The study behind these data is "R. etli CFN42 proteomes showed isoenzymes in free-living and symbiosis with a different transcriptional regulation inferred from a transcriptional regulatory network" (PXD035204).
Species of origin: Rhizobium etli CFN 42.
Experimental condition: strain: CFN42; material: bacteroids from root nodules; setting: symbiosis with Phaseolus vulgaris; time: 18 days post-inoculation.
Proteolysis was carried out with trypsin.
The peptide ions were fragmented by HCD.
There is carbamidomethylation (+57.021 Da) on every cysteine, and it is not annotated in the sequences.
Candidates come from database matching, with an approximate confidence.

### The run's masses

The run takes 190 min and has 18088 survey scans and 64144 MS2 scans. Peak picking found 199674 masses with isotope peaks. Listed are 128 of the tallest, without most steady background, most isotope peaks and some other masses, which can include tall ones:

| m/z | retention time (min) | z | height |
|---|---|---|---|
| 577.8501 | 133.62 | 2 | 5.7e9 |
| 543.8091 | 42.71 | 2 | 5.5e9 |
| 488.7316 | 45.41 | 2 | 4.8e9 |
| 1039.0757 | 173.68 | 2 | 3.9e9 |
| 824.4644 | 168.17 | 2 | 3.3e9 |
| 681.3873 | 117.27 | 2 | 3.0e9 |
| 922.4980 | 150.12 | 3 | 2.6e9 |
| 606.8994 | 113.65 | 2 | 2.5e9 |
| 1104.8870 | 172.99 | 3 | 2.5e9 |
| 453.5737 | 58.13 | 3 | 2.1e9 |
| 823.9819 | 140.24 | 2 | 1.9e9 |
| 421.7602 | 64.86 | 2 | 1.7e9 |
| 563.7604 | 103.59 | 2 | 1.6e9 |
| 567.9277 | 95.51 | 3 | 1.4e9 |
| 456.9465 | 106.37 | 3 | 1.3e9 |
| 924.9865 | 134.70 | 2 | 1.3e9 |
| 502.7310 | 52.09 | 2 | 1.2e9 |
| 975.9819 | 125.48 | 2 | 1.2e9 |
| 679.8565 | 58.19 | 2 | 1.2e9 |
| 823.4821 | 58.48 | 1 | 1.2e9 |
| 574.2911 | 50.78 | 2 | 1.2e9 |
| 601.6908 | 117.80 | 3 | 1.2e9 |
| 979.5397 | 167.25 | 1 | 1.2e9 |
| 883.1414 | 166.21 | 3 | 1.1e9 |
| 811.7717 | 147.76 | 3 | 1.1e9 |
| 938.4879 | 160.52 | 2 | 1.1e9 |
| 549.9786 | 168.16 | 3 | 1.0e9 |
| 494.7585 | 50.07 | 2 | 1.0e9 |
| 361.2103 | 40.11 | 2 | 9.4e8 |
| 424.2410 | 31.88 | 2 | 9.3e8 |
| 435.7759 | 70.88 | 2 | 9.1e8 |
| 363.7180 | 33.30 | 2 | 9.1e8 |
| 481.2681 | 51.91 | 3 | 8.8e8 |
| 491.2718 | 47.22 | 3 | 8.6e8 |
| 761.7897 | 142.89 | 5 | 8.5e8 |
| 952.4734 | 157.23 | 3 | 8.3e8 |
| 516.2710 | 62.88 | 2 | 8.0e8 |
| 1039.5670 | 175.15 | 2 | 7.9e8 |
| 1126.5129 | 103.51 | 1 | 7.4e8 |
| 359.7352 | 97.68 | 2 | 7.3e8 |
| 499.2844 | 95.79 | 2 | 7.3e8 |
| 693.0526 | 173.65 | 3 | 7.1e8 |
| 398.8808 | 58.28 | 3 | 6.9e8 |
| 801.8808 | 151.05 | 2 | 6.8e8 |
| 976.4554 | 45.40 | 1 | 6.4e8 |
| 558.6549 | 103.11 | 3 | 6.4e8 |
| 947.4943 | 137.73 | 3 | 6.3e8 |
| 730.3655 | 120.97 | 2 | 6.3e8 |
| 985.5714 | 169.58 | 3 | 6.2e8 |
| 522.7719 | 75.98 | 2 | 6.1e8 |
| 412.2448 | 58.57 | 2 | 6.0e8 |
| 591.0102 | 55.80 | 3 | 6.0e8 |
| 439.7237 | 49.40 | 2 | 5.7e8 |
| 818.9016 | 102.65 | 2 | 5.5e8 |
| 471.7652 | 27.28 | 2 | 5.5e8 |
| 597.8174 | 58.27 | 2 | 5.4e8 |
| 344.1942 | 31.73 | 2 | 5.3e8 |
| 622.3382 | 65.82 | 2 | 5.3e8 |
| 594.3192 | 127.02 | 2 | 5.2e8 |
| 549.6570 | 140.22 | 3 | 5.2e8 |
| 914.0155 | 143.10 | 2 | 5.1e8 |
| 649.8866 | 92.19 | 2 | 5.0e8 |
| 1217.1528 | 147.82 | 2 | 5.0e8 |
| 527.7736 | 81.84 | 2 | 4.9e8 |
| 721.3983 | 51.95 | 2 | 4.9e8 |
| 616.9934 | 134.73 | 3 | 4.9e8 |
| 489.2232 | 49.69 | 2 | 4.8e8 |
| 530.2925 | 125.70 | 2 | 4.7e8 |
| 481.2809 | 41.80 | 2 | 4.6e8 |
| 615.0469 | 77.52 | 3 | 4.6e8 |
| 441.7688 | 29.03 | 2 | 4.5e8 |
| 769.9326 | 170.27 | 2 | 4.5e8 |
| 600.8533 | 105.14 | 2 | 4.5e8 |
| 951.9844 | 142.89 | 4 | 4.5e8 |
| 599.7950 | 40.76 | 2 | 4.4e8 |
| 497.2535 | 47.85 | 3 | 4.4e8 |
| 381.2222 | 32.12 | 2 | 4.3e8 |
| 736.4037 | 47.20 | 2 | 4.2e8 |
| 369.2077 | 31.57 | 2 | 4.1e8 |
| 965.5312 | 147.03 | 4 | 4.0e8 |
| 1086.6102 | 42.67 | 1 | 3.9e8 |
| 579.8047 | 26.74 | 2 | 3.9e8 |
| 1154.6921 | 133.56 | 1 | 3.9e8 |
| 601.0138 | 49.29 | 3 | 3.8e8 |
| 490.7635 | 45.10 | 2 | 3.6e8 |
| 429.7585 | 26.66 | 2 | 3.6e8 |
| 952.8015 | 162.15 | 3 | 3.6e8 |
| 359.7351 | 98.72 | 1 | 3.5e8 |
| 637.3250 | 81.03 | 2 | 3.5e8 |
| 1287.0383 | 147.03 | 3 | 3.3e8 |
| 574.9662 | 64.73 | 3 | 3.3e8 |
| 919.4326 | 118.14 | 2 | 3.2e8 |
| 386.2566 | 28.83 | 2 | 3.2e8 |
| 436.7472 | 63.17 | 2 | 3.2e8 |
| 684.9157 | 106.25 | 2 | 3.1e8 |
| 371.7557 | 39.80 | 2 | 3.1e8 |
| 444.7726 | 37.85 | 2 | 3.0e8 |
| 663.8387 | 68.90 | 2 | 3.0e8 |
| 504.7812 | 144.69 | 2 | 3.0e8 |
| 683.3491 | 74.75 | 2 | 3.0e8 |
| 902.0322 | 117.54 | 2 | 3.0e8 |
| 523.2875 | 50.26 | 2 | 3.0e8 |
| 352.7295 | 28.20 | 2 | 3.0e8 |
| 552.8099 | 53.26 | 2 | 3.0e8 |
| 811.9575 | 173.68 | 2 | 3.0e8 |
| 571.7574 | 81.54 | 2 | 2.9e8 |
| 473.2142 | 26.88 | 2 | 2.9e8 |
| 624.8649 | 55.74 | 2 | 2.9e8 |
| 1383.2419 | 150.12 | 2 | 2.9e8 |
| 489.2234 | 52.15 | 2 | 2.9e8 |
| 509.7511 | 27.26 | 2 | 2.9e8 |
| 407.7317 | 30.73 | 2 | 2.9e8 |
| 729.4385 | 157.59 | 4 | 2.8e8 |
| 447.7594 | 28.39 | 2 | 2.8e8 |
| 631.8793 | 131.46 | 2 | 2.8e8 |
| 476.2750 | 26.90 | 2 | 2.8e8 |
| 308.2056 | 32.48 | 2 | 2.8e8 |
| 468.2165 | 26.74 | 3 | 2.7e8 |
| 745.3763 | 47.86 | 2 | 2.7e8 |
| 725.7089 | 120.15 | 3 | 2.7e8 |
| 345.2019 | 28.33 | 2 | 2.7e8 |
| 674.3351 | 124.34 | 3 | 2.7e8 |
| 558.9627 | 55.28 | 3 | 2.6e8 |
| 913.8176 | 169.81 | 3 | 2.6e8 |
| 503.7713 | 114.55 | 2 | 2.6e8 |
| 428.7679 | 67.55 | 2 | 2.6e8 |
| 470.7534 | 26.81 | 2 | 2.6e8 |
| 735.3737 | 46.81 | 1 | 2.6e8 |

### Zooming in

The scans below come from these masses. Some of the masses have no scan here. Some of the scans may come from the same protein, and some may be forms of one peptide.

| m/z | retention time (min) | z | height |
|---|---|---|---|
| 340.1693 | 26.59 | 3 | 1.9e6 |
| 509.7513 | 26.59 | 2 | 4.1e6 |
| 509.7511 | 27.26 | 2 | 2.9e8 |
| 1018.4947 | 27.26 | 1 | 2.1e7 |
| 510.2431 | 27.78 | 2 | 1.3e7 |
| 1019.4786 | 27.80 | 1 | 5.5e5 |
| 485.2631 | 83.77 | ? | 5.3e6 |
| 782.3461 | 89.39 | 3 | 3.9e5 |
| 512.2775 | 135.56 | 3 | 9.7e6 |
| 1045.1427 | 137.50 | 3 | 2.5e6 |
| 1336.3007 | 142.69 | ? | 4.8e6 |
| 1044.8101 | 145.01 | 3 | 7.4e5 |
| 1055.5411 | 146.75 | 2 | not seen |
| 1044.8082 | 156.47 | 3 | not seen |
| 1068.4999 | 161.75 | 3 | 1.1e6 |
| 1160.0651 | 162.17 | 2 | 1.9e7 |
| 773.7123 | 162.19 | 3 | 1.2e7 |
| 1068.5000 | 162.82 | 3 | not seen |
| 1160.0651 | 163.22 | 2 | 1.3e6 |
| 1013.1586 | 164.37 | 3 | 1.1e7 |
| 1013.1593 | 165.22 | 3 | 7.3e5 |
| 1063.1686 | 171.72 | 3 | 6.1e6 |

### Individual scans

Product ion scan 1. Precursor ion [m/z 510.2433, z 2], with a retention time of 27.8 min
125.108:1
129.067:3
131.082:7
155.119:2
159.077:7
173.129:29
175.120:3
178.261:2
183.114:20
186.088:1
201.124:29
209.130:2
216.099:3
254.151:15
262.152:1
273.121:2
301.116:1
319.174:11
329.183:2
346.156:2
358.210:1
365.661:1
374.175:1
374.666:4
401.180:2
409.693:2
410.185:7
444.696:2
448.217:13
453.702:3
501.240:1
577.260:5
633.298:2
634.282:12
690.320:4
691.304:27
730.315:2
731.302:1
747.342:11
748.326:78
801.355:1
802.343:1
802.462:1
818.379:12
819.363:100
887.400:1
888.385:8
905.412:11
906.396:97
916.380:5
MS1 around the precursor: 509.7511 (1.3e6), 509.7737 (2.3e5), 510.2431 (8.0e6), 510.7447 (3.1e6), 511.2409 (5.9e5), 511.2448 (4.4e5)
Fragment assignments:
internal AG: 129.067
internal SA-CO: 131.082
internal SA: 159.077
a2: 173.129
y1: 175.120
b2-H2O: 183.114
internal AGG: 186.088
b2: 201.124
internal SAG: 216.099
b3-H2O: 254.151
y2: 262.152
internal SAGG: 273.121
internal GGGQ(deam): 301.116
y3: 319.174
b4: 329.183
y7++: 346.156
y8-H2O++: 365.661
y8++: 374.666
y9-H2O++: 401.180
y9++: 410.185
y10-H2O++: 444.696
y4: 448.217
y10++: 453.702
p-H2O++: 501.240
y5: 577.260
y6: 634.282
y7: 691.304
y8-H2O: 730.315
y8-NH3: 731.302
y8: 748.326
y9-H2O: 801.355
y9-NH3: 802.343
y9: 819.363
y10-H2O: 888.385
y10: 906.396
Hits:
1. ISAGGGQ(deam)EGSR (confidence 0.99)
Source protein: Outer membrane protein assembly factor BamA (omp1, Q2K8Y0)

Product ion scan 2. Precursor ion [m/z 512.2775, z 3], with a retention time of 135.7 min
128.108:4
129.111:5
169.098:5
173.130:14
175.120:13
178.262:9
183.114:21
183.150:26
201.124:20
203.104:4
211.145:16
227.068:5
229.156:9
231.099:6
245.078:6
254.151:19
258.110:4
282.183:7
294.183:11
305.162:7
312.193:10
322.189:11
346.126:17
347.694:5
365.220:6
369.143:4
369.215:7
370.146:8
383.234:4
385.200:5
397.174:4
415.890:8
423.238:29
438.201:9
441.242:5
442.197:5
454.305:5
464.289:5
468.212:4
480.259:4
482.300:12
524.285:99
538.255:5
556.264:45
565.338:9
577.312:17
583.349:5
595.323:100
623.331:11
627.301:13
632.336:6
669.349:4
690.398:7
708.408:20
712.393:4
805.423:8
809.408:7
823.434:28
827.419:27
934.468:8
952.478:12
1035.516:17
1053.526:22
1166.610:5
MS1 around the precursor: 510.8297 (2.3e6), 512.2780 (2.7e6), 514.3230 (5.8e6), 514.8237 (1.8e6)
Fragment assignments:
internal AP: 169.098
a2: 173.130
y1: 175.120
b2-H2O: 183.114
internal PI-CO: 183.150
b2: 201.124
internal TT: 203.104
internal PI: 211.145
internal ED-H2O: 227.068
internal TE: 231.099
internal ED: 245.078
b3-H2O: 254.151
internal API: 282.183
internal PIT-H2O: 294.183
y2-NH3: 305.162
internal PIT: 312.193
y2: 322.189
internal TED: 346.126
b4: 369.215
internal TAPI: 383.234
y3: 423.238
a5: 454.305
b5-H2O: 464.289
b5: 482.300
y4: 524.285
internal PITED: 556.264
b6-H2O: 565.338
y5-H2O: 577.312
b6: 583.349
y5: 595.323
y11-H2O++: 623.331
y11++: 632.336
internal PITEDL: 669.349
y6-H2O: 690.398
y6: 708.408
b7: 712.393
y7-H2O: 805.423
b8-H2O: 809.408
y7: 823.434
b8: 827.419
y8-H2O: 934.468
y8: 952.478
y9-H2O: 1035.516
y9: 1053.526
y10: 1166.610
Hits:
1. VTAPITEDLATTFR (confidence 0.99)
Source protein: Outer membrane protein assembly factor BamA (omp1, Q2K8Y0)

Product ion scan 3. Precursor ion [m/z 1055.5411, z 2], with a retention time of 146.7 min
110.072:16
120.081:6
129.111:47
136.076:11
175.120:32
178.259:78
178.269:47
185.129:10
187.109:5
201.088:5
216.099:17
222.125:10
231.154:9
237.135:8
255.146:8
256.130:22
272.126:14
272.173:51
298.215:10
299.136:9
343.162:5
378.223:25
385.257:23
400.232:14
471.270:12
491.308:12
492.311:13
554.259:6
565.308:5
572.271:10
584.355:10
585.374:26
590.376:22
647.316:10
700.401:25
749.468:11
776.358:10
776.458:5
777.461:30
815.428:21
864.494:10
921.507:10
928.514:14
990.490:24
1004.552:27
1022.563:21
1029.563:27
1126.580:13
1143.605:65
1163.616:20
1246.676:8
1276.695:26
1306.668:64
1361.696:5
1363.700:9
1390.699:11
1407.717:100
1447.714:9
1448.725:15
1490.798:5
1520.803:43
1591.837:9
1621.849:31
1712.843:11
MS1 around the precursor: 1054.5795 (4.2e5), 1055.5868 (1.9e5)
Fragment assignments:
imm Y: 136.076
y1: 175.120
internal SV: 187.109
internal SQ: 216.099
y2-NH3: 255.146
b3-H2O: 256.130
y2: 272.173
b4-H2O: 343.162
y3: 385.257
b6-H2O: 572.271
y5: 585.374
y6: 700.401
y7: 815.428
y8: 928.514
y9: 1029.563
y10-NH3: 1126.580
y10: 1143.605
y11: 1306.668
y12-NH3: 1390.699
y12: 1407.717
y13: 1520.803
y14: 1621.849
Hits:
1. SSVSQTLTYNTLDDTVLPR (confidence 0.99)
Source protein: Outer membrane protein assembly factor BamA (omp1, Q2K8Y0)

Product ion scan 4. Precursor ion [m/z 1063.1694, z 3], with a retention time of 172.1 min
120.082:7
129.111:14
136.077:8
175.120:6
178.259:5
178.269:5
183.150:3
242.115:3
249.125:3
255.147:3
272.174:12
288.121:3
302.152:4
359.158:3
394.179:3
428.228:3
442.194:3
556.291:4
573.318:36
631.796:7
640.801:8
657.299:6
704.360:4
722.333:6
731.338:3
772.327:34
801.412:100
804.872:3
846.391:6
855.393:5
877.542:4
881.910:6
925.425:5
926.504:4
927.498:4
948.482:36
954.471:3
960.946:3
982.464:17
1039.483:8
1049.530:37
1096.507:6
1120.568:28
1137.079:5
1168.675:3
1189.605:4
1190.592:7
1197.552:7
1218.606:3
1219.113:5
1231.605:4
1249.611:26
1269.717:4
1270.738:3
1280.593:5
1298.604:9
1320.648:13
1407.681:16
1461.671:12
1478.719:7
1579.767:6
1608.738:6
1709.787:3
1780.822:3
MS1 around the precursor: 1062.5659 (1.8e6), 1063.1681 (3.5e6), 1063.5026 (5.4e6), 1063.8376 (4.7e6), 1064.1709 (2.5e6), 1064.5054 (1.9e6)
Fragment assignments:
imm F: 120.082
imm Y: 136.077
y1: 175.120
internal FT: 249.125
y2-NH3: 255.147
y2: 272.174
internal SAE: 288.121
internal PGF: 302.152
internal ASAE: 359.158
b4: 428.228
y5-NH3: 556.291
y5: 573.318
b13-H2O++: 640.801
b6: 657.299
y6: 704.360
b14-H2O++: 722.333
b14++: 731.338
b7: 772.327
y7: 801.412
b15++: 804.872
b16-H2O++: 846.391
b16++: 855.393
b17-H2O++: 881.910
b18-H2O++: 925.425
y8: 948.482
a9: 954.471
b19-H2O++: 960.946
b9: 982.464
b10: 1039.483
y9: 1049.530
b11: 1096.507
y10: 1120.568
b12: 1197.552
y11-H2O: 1231.605
y11: 1249.611
b13-H2O: 1280.593
b13: 1298.604
y12: 1320.648
y13: 1407.681
b14: 1461.671
y14: 1478.719
y15: 1579.767
b15: 1608.738
b16: 1709.787
b17: 1780.822
Hits:
1. VRGDNDDPLGGTTYFTASAEATFPMPGFPR (confidence 0.99)
Source protein: Outer membrane protein assembly factor BamA (omp1, Q2K8Y0)

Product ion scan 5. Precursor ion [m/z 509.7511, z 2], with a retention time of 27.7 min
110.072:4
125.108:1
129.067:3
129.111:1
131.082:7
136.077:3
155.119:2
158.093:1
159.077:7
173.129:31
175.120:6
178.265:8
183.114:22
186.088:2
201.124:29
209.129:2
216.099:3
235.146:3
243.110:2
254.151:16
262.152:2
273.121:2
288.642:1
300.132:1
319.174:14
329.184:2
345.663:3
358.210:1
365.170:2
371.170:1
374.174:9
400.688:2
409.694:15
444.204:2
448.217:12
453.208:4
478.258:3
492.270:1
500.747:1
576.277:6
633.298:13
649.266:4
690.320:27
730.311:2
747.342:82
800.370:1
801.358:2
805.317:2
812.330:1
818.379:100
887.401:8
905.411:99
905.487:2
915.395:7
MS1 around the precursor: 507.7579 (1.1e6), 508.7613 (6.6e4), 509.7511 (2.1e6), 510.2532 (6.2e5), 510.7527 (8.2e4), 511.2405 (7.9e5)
Compared with scan 1, this peptide measures about 0.98 Da lighter. Recurring here: scan 1's b2, b4, y1, y2, y3 and y4. Moved by the same mass, divided by the ion's charge: scan 1's y5 to 576.277, y6 to 633.298, y7 to 690.320, y7++ to 345.663, y8 to 747.342.
Fragment assignments:
internal AG: 129.067
internal SA-CO: 131.082
y1-NH3: 158.093
internal SA: 159.077
a2: 173.129
y1: 175.120
b2-H2O: 183.114
internal GQ: 186.088
b2: 201.124
internal SAG: 216.099
internal GGQ: 243.110
b3-H2O: 254.151
y2: 262.152
internal SAGG: 273.121
y5++: 288.642
internal GGGQ: 300.132
y3: 319.174
b4: 329.184
y7++: 345.663
y8-H2O++: 365.170
y8++: 374.174
y9-H2O++: 400.688
y9++: 409.694
y10-H2O++: 444.204
y4: 448.217
y10++: 453.208
p-H2O++: 500.747
y5: 576.277
y6: 633.298
y7: 690.320
y8-NH3: 730.311
y8: 747.342
y9-H2O: 800.370
y9-NH3: 801.358
y9: 818.379
y10-H2O: 887.401
y10: 905.411
Hits:
1. ISAGGGQEGSR (confidence 0.99)
Source protein: Outer membrane protein assembly factor BamA (omp1, Q2K8Y0)

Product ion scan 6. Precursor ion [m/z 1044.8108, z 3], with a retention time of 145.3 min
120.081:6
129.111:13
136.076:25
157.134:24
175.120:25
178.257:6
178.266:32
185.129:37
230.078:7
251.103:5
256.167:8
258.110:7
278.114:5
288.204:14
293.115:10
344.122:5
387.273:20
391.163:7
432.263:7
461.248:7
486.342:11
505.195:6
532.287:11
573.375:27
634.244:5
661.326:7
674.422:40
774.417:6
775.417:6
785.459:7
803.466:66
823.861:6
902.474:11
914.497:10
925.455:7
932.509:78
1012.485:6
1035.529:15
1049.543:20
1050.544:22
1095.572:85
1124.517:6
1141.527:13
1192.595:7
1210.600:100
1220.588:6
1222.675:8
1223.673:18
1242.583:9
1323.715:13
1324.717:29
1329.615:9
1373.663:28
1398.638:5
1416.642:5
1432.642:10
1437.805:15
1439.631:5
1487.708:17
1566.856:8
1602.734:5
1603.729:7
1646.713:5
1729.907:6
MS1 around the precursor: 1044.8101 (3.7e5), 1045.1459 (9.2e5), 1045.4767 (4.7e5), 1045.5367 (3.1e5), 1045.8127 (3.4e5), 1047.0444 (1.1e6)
Fragment assignments:
imm F: 120.081
imm Y: 136.076
a2: 157.134
y1: 175.120
b2: 185.129
internal ND: 230.078
b3: 256.167
internal NY: 278.114
y2: 288.204
internal YE: 293.115
internal NDN: 344.122
y3: 387.273
internal AGFD: 391.163
y4: 486.342
y5: 573.375
y6: 674.422
y7-H2O: 785.459
y7: 803.466
y8-H2O: 914.497
b9: 925.455
y8: 932.509
b10: 1012.485
y9: 1095.572
b11: 1141.527
y10-H2O: 1192.595
y10: 1210.600
b12: 1242.583
b13: 1329.615
y11: 1373.663
b14-H2O: 1398.638
b14: 1416.642
y12: 1487.708
y13: 1602.734
y13 M+1: 1603.729
Hits:
1. LAAGFDVNHSETSSNDNYDYEETSVVLR (confidence 0.99)
Source protein: Outer membrane protein assembly factor BamA (omp1, Q2K8Y0)

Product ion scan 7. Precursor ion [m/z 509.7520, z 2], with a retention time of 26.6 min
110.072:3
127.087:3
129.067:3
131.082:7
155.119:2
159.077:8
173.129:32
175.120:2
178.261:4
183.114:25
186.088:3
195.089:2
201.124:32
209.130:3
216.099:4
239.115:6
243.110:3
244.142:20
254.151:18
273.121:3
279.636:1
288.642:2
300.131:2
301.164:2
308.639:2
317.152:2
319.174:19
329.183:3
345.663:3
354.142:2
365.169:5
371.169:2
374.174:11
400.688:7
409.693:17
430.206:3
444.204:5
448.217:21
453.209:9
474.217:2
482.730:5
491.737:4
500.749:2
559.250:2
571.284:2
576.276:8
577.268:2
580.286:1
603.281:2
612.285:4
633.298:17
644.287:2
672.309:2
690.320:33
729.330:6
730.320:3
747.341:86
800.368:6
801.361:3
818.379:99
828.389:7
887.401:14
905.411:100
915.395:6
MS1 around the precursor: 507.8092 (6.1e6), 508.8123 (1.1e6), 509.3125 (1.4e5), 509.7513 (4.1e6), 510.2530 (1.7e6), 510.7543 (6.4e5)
Same precursor as scan 5. Shared peaks include scan 5's y7, y7++, y8, y8++, y9, y9++, y10 and y10++.
Fragment assignments:
internal AG: 129.067
internal SA-CO: 131.082
internal SA: 159.077
a2: 173.129
y1: 175.120
b2-H2O: 183.114
internal GQ: 186.088
b2: 201.124
internal SAG: 216.099
internal GGQ: 243.110
y2-H2O: 244.142
b3-H2O: 254.151
internal SAGG: 273.121
y5-H2O++: 279.636
y5++: 288.642
internal GGGQ: 300.131
y3-H2O: 301.164
y6-NH3++: 308.639
y6++: 317.152
y3: 319.174
b4: 329.183
y7++: 345.663
y8-H2O++: 365.169
y8++: 374.174
y9-H2O++: 400.688
y9++: 409.693
y4-H2O: 430.206
y10-H2O++: 444.204
y4: 448.217
y10++: 453.209
p-H2O++: 500.749
y5-NH3: 559.250
b7: 571.284
y5: 576.276
y6: 633.298
y7-H2O: 672.309
y7: 690.320
y8-H2O: 729.330
y8-NH3: 730.320
y8: 747.341
y9-H2O: 800.368
y9: 818.379
y10-H2O: 887.401
y10: 905.411
Hits:
1. ISAGGGQEGSR (confidence 0.99)
Source protein: Outer membrane protein assembly factor BamA (omp1, Q2K8Y0)

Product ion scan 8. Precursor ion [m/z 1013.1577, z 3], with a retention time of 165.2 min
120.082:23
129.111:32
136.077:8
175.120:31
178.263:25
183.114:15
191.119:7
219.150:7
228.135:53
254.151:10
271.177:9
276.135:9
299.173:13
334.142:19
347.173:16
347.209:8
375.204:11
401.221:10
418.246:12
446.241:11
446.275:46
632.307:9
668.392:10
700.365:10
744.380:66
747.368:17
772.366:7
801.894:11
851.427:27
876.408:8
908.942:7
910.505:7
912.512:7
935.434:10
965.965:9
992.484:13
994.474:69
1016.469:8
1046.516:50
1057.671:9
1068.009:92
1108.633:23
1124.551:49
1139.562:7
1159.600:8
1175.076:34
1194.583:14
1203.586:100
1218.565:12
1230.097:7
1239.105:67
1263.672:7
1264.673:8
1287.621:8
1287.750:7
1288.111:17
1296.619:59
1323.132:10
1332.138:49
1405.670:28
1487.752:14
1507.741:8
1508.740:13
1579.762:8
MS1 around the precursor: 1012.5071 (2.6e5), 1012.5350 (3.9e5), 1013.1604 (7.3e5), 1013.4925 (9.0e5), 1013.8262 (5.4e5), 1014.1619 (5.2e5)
Fragment assignments:
imm F: 120.082
y1: 175.120
b3: 228.135
y2-NH3: 271.177
internal FAD: 334.142
a4: 347.209
b4: 375.204
a5: 418.246
b5: 446.241
y4: 446.275
b7: 632.307
y14++: 744.380
y7: 747.368
b9-H2O: 772.366
y15++: 801.894
y16++: 851.427
y8: 876.408
y17++: 908.942
y18++: 965.965
y19++: 994.474
y10: 1046.516
y20++: 1068.009
y21++: 1124.551
y22++: 1175.076
y23-H2O++: 1194.583
y23++: 1203.586
y12: 1218.565
y25-H2O++: 1287.621
y25-NH3++: 1288.111
y27++: 1405.670
y14: 1487.752
Hits:
1. GAVFADAGTLFGNDVDLRGDGIEGEDASLR (confidence 0.99)
Source protein: Outer membrane protein assembly factor BamA (omp1, Q2K8Y0)

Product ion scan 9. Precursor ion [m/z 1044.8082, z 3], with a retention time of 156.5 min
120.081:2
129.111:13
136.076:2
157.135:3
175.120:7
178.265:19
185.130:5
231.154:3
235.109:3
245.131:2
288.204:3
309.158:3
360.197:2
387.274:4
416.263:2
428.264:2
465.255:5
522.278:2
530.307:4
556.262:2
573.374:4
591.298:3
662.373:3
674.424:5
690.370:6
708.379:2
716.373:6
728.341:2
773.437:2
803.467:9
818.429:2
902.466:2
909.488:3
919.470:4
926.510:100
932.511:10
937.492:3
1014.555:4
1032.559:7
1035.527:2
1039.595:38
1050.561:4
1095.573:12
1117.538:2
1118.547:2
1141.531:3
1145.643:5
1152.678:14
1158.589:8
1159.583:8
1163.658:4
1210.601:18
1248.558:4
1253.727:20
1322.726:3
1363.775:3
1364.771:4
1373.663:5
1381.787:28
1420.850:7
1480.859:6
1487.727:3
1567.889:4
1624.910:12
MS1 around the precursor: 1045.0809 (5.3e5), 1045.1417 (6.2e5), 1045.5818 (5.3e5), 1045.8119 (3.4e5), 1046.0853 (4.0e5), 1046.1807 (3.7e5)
The same precursor as scan 6, but 11 min later. Shared peaks include that scan's y3, y5, y6, y7, y8, y9, y10 and y11.
Fragment assignments:
imm F: 120.081
imm Y: 136.076
a2: 157.135
y1: 175.120
b2: 185.130
y2: 288.204
y3: 387.274
y5: 573.374
y6: 674.424
y7: 803.467
y8: 932.511
y9: 1095.573
b11: 1141.531
y10: 1210.601
y11: 1373.663
Hits:
1. LAAGFDVNHSETSSNDNYDYEETSVVLR (confidence 0.90)
Source protein: Outer membrane protein assembly factor BamA (omp1, Q2K8Y0)

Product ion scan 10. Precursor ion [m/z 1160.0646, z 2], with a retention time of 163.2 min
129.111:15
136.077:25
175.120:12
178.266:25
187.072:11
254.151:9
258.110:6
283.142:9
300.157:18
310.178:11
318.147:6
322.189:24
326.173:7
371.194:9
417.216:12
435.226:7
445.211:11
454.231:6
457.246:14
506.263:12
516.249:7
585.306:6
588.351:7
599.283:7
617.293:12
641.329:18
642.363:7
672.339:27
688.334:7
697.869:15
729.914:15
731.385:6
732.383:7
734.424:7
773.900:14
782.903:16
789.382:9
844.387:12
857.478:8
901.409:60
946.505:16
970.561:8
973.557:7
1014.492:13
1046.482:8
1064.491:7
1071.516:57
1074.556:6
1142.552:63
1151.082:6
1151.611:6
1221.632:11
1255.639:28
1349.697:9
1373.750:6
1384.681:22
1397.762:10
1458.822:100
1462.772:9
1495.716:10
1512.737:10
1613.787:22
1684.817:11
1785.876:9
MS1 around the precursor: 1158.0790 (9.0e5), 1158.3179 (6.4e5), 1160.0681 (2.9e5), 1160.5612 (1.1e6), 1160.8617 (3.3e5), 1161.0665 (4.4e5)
Fragment assignments:
imm Y: 136.077
b2: 187.072
internal QE: 258.110
b3: 300.157
y2: 310.178
internal QEI: 371.194
b4-H2O: 445.211
y3: 457.246
b5-H2O: 516.249
y4: 585.306
b6-H2O: 617.293
y5: 672.339
b7-H2O: 688.334
b8-H2O: 789.382
y7: 844.387
y8: 901.409
y9: 1014.492
b10-H2O: 1046.482
b10: 1064.491
y10: 1071.516
y11: 1142.552
y12: 1255.639
y13: 1384.681
y14-NH3: 1495.716
y14: 1512.737
y15: 1613.787
y16: 1684.817
y17: 1785.876
Hits:
1. EGIYATATQEIAGLGGDSQFYK (confidence 0.99)
Source protein: Outer membrane protein assembly factor BamA (omp1, Q2K8Y0)

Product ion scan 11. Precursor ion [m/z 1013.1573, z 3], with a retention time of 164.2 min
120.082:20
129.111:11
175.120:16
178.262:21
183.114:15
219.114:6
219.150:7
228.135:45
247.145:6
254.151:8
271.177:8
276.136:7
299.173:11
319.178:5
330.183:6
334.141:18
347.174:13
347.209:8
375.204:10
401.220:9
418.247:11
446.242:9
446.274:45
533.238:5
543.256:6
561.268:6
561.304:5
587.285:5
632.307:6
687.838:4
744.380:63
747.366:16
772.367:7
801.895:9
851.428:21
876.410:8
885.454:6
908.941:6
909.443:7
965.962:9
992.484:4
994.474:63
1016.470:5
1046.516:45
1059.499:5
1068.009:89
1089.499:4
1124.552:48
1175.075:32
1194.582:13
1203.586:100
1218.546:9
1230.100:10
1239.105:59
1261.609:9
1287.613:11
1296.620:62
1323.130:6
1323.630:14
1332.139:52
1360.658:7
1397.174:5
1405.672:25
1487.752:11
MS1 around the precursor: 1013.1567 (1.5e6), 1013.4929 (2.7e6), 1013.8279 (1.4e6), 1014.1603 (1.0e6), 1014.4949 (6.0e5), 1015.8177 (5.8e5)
Same precursor as scan 8. The peaks in common include scan 8's y17++, y18++, y19++, y20++, y21++, y22++, y23++ and y27++.
Fragment assignments:
imm F: 120.082
y1: 175.120
internal FA: 219.114
internal VF-CO: 219.150
b3: 228.135
internal VF: 247.145
y2-NH3: 271.177
internal FAD: 334.141
a4: 347.209
b4: 375.204
a5: 418.247
b5: 446.242
y4: 446.274
b6-H2O: 543.256
b6: 561.268
y5: 561.304
b7: 632.307
y13++: 687.838
y14++: 744.380
y7: 747.366
b9-H2O: 772.367
y15++: 801.895
y16++: 851.428
y8: 876.410
b10-H2O: 885.454
y17++: 908.941
y17++ M+1: 909.443
y18++: 965.962
y19++: 994.474
b21-NH3++: 1016.470
y10: 1046.516
y20-NH3++: 1059.499
y20++: 1068.009
y21++: 1124.552
y22++: 1175.075
y23-H2O++: 1194.582
y23++: 1203.586
y26-NH3++: 1323.630
y27++: 1405.672
y14: 1487.752
Hits:
1. GAVFADAGTLFGNDVDLRGDGIEGEDASLR (confidence 0.99)
Source protein: Outer membrane protein assembly factor BamA (omp1, Q2K8Y0)

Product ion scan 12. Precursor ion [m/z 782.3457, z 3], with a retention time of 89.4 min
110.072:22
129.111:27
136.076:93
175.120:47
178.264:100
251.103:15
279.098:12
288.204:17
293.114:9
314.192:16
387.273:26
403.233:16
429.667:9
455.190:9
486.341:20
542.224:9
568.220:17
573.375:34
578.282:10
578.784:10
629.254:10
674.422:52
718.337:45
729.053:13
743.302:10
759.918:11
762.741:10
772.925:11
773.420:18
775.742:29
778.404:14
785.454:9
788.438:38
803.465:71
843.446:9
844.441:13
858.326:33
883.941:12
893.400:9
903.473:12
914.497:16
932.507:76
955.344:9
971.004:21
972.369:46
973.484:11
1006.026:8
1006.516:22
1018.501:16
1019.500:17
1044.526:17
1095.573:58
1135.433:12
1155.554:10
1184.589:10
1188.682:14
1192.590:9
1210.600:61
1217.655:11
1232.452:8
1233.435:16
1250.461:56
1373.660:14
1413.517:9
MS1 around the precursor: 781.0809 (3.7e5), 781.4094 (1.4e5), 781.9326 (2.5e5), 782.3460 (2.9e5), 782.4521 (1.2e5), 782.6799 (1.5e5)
Against scan 9, the neutral mass is about 787.39 Da lighter. Recurring here: that scan's y3, y5, y6, y7, y8, y9, y10 and y11.
Fragment assignments:
imm H: 110.072
imm Y: 136.076
y1: 175.120
internal YD-CO: 251.103
internal YD: 279.098
y2: 288.204
internal YE: 293.114
y3: 387.273
b8++: 429.667
b4: 455.190
y4: 486.341
b5: 542.224
b10++: 568.220
y5: 573.375
b6: 629.254
y6: 674.422
b7: 743.302
y7-H2O: 785.454
y7: 803.465
b8: 858.326
y15-H2O++: 893.400
y8-H2O: 914.497
y8: 932.507
b9-NH3: 955.344
b9: 972.369
y9: 1095.573
b10: 1135.433
y10-H2O: 1192.590
y10: 1210.600
b11-H2O: 1232.452
b11-NH3: 1233.435
b11: 1250.461
y11: 1373.660
b12: 1413.517
Hits:
1. HSETSSNDNYDYEETSVVLR (confidence 0.99)
Source protein: Outer membrane protein assembly factor BamA (omp1, Q2K8Y0)

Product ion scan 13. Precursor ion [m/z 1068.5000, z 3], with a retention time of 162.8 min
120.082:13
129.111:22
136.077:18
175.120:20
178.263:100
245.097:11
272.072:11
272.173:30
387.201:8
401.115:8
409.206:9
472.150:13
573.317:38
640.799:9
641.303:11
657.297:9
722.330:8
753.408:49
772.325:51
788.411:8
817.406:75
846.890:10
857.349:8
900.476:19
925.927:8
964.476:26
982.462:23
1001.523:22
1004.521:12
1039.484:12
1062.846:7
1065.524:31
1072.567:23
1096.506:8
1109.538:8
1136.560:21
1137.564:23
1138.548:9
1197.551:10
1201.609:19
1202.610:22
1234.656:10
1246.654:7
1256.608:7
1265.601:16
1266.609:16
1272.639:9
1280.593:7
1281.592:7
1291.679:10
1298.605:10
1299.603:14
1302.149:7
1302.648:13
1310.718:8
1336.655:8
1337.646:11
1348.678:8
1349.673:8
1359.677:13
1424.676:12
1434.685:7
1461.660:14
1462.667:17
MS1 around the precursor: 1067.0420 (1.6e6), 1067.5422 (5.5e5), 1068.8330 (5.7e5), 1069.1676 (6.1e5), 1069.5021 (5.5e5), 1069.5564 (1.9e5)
Against scan 4, this peptide measures about 15.99 Da heavier. The peaks in common include scan 4's b10, b11, b12, b13, b14, y1, y2 and y5. Moved by the same mass: that scan's y7 to 817.406, y8 to 964.476, y9 to 1065.524, y10 to 1136.560, y11 to 1265.601.
Fragment assignments:
imm F: 120.082
imm Y: 136.077
y1: 175.120
internal PM(ox): 245.097
y2: 272.173
y7++: 409.206
y5: 573.317
b13-H2O++: 640.799
b13-H2O++ M+1: 641.303
b6: 657.297
b14-H2O++: 722.330
y7-CH4SO: 753.408
b7: 772.325
y7: 817.406
b16-NH3++: 846.890
y8-CH4SO: 900.476
y8: 964.476
b9: 982.462
y9-CH4SO: 1001.523
b10: 1039.484
y9: 1065.524
y10-CH4SO: 1072.567
b11: 1096.506
y10: 1136.560
y10 M+1: 1137.564
b12: 1197.551
y11-CH4SO: 1201.609
y11-CH4SO M+1: 1202.610
y11: 1265.601
y11 M+1: 1266.609
y12-CH4SO: 1272.639
b13-H2O: 1280.593
b13-H2O M+1: 1281.592
b13: 1298.605
b13 M+1: 1299.603
y13-CH4SO: 1359.677
b14: 1461.660
b14 M+1: 1462.667
Hits:
1. VRGDNDDPLGGTTYFTASAEATFPM(ox)PGFPR (confidence 0.99)
Source protein: Outer membrane protein assembly factor BamA (omp1, Q2K8Y0)

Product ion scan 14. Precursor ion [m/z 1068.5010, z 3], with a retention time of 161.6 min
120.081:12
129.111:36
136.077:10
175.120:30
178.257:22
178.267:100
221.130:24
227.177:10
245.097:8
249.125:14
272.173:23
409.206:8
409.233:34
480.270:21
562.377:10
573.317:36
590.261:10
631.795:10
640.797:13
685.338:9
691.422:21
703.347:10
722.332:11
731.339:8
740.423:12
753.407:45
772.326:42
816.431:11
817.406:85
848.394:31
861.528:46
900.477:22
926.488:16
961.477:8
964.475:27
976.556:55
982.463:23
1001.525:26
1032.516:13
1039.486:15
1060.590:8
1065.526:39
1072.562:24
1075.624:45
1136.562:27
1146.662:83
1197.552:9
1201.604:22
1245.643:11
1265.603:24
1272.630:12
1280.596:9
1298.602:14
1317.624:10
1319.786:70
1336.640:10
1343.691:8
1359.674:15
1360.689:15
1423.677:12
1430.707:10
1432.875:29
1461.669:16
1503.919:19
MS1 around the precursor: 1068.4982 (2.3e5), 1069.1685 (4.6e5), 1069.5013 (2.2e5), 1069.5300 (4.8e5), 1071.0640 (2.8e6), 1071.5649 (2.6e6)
The same precursor as scan 13. Shared peaks include that scan's y2, y5, y7, y7++, y8, y9, y10 and y11.
Fragment assignments:
imm F: 120.081
imm Y: 136.077
y1: 175.120
y2: 272.173
y7++: 409.206
y5: 573.317
b13-H2O++: 640.797
b14-H2O++: 722.332
b14++: 731.339
y7-CH4SO: 753.407
b7: 772.326
y7: 817.406
y8-CH4SO: 900.477
y8: 964.475
b9: 982.463
y9-CH4SO: 1001.525
b10: 1039.486
y9: 1065.526
y10-CH4SO: 1072.562
y10: 1136.562
b12: 1197.552
y11-CH4SO: 1201.604
y11: 1265.603
b13-H2O: 1280.596
b13: 1298.602
y12: 1336.640
y13-CH4SO: 1359.674
y13-CH4SO M+1: 1360.689
y13: 1423.677
y14-CH4SO: 1430.707
b14: 1461.669
Hits:
1. VRGDNDDPLGGTTYFTASAEATFPM(ox)PGFPR (confidence 0.99)
Source protein: Outer membrane protein assembly factor BamA (omp1, Q2K8Y0)

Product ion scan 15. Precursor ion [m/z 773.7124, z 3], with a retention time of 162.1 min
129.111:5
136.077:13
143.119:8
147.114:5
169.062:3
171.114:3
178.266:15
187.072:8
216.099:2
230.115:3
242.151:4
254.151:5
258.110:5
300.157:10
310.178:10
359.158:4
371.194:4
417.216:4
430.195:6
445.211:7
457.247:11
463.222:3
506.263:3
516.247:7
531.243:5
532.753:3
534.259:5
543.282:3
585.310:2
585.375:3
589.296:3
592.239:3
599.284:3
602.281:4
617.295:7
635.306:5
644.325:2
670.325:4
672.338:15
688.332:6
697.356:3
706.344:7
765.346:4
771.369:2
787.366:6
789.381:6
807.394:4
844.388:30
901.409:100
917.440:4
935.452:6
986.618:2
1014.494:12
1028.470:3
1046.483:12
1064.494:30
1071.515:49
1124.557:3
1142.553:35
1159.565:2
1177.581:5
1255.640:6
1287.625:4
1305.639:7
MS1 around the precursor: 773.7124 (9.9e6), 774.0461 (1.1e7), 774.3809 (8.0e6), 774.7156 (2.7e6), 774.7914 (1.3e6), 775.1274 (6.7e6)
Same neutral mass as scan 10, in a different charge state. The peaks in common include that scan's y4, y5, y7, y8, y9, y10, y11 and y12.
Fragment assignments:
imm Y: 136.077
internal GI-CO: 143.119
y1: 147.114
b2-H2O: 169.062
internal GI: 171.114
b2: 187.072
internal SQ: 216.099
internal TQ: 230.115
internal IAG: 242.151
internal QE: 258.110
b3: 300.157
y2: 310.178
internal TQE: 359.158
internal QEI: 371.194
internal ATQE: 430.195
b4-H2O: 445.211
y3: 457.247
b4: 463.222
a5: 506.263
b5-H2O: 516.247
b5: 534.259
y4: 585.310
b6-H2O: 617.295
b6: 635.306
y5: 672.338
b7-H2O: 688.332
b7: 706.344
y6: 787.366
b8-H2O: 789.381
b8: 807.394
y7: 844.388
y8: 901.409
b9-H2O: 917.440
b9: 935.452
y9: 1014.494
b10-H2O: 1046.483
b10: 1064.494
y10: 1071.515
y11: 1142.553
b11-H2O: 1159.565
b11: 1177.581
y12: 1255.640
b13-H2O: 1287.625
b13: 1305.639
Hits:
1. EGIYATATQEIAGLGGDSQFYK (confidence 0.99)
Source protein: Outer membrane protein assembly factor BamA (omp1, Q2K8Y0)

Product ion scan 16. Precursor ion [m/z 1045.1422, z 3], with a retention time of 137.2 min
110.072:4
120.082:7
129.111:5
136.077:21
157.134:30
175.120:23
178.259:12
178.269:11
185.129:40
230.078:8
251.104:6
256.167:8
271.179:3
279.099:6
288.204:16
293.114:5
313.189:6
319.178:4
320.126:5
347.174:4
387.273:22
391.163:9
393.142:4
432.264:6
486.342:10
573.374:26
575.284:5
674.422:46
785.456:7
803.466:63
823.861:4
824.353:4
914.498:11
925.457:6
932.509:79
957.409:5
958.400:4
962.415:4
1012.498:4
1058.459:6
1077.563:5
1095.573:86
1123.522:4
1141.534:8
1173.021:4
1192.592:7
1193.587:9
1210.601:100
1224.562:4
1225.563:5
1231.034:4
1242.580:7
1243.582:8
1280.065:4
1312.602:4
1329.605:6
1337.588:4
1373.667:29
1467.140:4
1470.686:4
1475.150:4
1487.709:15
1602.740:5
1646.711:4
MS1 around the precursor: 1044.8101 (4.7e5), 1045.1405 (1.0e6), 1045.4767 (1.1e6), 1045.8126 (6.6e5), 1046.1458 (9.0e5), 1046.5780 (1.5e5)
Compared with scan 6, this peptide measures about 0.99 Da heavier. Recurring here: scan 6's y6, y7, y8, y9, y10, y11, y12 and y13.
Fragment assignments:
imm H: 110.072
imm F: 120.082
imm Y: 136.077
a2: 157.134
y1: 175.120
b2: 185.129
internal DN: 230.078
internal YD-CO: 251.104
b3: 256.167
y2-NH3: 271.179
internal YD: 279.099
y2: 288.204
internal YE: 293.114
b4: 313.189
internal GFD: 320.126
internal AAGF: 347.174
y3: 387.273
internal AGFD: 391.163
internal DNY: 393.142
y4: 486.342
y5: 573.374
b6: 575.284
y6: 674.422
y7-H2O: 785.456
y7: 803.466
b16++: 823.861
y8-H2O: 914.498
b9: 925.457
y8: 932.509
b18++: 962.415
b10: 1012.498
y9-H2O: 1077.563
y9: 1095.573
b11-H2O: 1123.522
b11: 1141.534
y10-H2O: 1192.592
y10-H2O M+1: 1193.587
y10: 1210.601
b12-H2O: 1224.562
b12-NH3: 1225.563
b12: 1242.580
b12 M+1: 1243.582
y22++: 1280.065
b13: 1329.605
y23++: 1337.588
y11: 1373.667
y12-NH3: 1470.686
y26++: 1475.150
y12: 1487.709
y13: 1602.740
b16: 1646.711
Hits:
1. LAAGFDVNHSETSSN(deam)DNYDYEETSVVLR (confidence 0.85)
2. LAAGFDVNHSETSSNDNYDYEETSVVLR with an M+1 precursor (confidence 0.10)
The extra dalton could be deamidation or an isotope peak.
Source protein: Outer membrane protein assembly factor BamA (omp1, Q2K8Y0)

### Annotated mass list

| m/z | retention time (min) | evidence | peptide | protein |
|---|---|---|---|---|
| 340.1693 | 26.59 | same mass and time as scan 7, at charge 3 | ISAGGGQEGSR | omp1 |
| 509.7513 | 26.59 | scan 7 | ISAGGGQEGSR | omp1 |
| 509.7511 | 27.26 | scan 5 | ISAGGGQEGSR | omp1 |
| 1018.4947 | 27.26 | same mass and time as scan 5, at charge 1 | ISAGGGQEGSR | omp1 |
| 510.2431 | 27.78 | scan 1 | ISAGGGQ(deam)EGSR | omp1 |
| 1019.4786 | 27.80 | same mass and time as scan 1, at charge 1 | ISAGGGQ(deam)EGSR | omp1 |
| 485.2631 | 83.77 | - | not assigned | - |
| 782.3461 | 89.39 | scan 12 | HSETSSNDNYDYEETSVVLR | omp1 |
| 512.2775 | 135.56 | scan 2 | VTAPITEDLATTFR | omp1 |
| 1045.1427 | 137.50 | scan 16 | LAAGFDVNHSETSSN(deam)DNYDYEETSVVLR | omp1 |
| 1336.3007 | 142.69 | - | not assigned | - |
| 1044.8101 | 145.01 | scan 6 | LAAGFDVNHSETSSNDNYDYEETSVVLR | omp1 |
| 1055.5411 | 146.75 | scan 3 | SSVSQTLTYNTLDDTVLPR | omp1 |
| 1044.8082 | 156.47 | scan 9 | LAAGFDVNHSETSSNDNYDYEETSVVLR | omp1 |
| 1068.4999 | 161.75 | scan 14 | VRGDNDDPLGGTTYFTASAEATFPM(ox)PGFPR | omp1 |
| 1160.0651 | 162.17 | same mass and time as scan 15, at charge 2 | EGIYATATQEIAGLGGDSQFYK | omp1 |
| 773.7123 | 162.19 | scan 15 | EGIYATATQEIAGLGGDSQFYK | omp1 |
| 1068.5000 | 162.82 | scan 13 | VRGDNDDPLGGTTYFTASAEATFPM(ox)PGFPR | omp1 |
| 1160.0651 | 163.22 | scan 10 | EGIYATATQEIAGLGGDSQFYK | omp1 |
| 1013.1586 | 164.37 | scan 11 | GAVFADAGTLFGNDVDLRGDGIEGEDASLR | omp1 |
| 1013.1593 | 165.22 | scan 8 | GAVFADAGTLFGNDVDLRGDGIEGEDASLR | omp1 |
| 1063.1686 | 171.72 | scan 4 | VRGDNDDPLGGTTYFTASAEATFPMPGFPR | omp1 |

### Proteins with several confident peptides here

- Scans 1, 2, 3, 4, 5, 6, 7, 8, 9, 10, 11, 12, 13, 14, 15 and 16: 8 peptides of Outer membrane protein assembly factor BamA (omp1, Q2K8Y0). These scans cover residues 471-481, 497-538, 572-612, 672-701 and 707-736 of its 779 residues.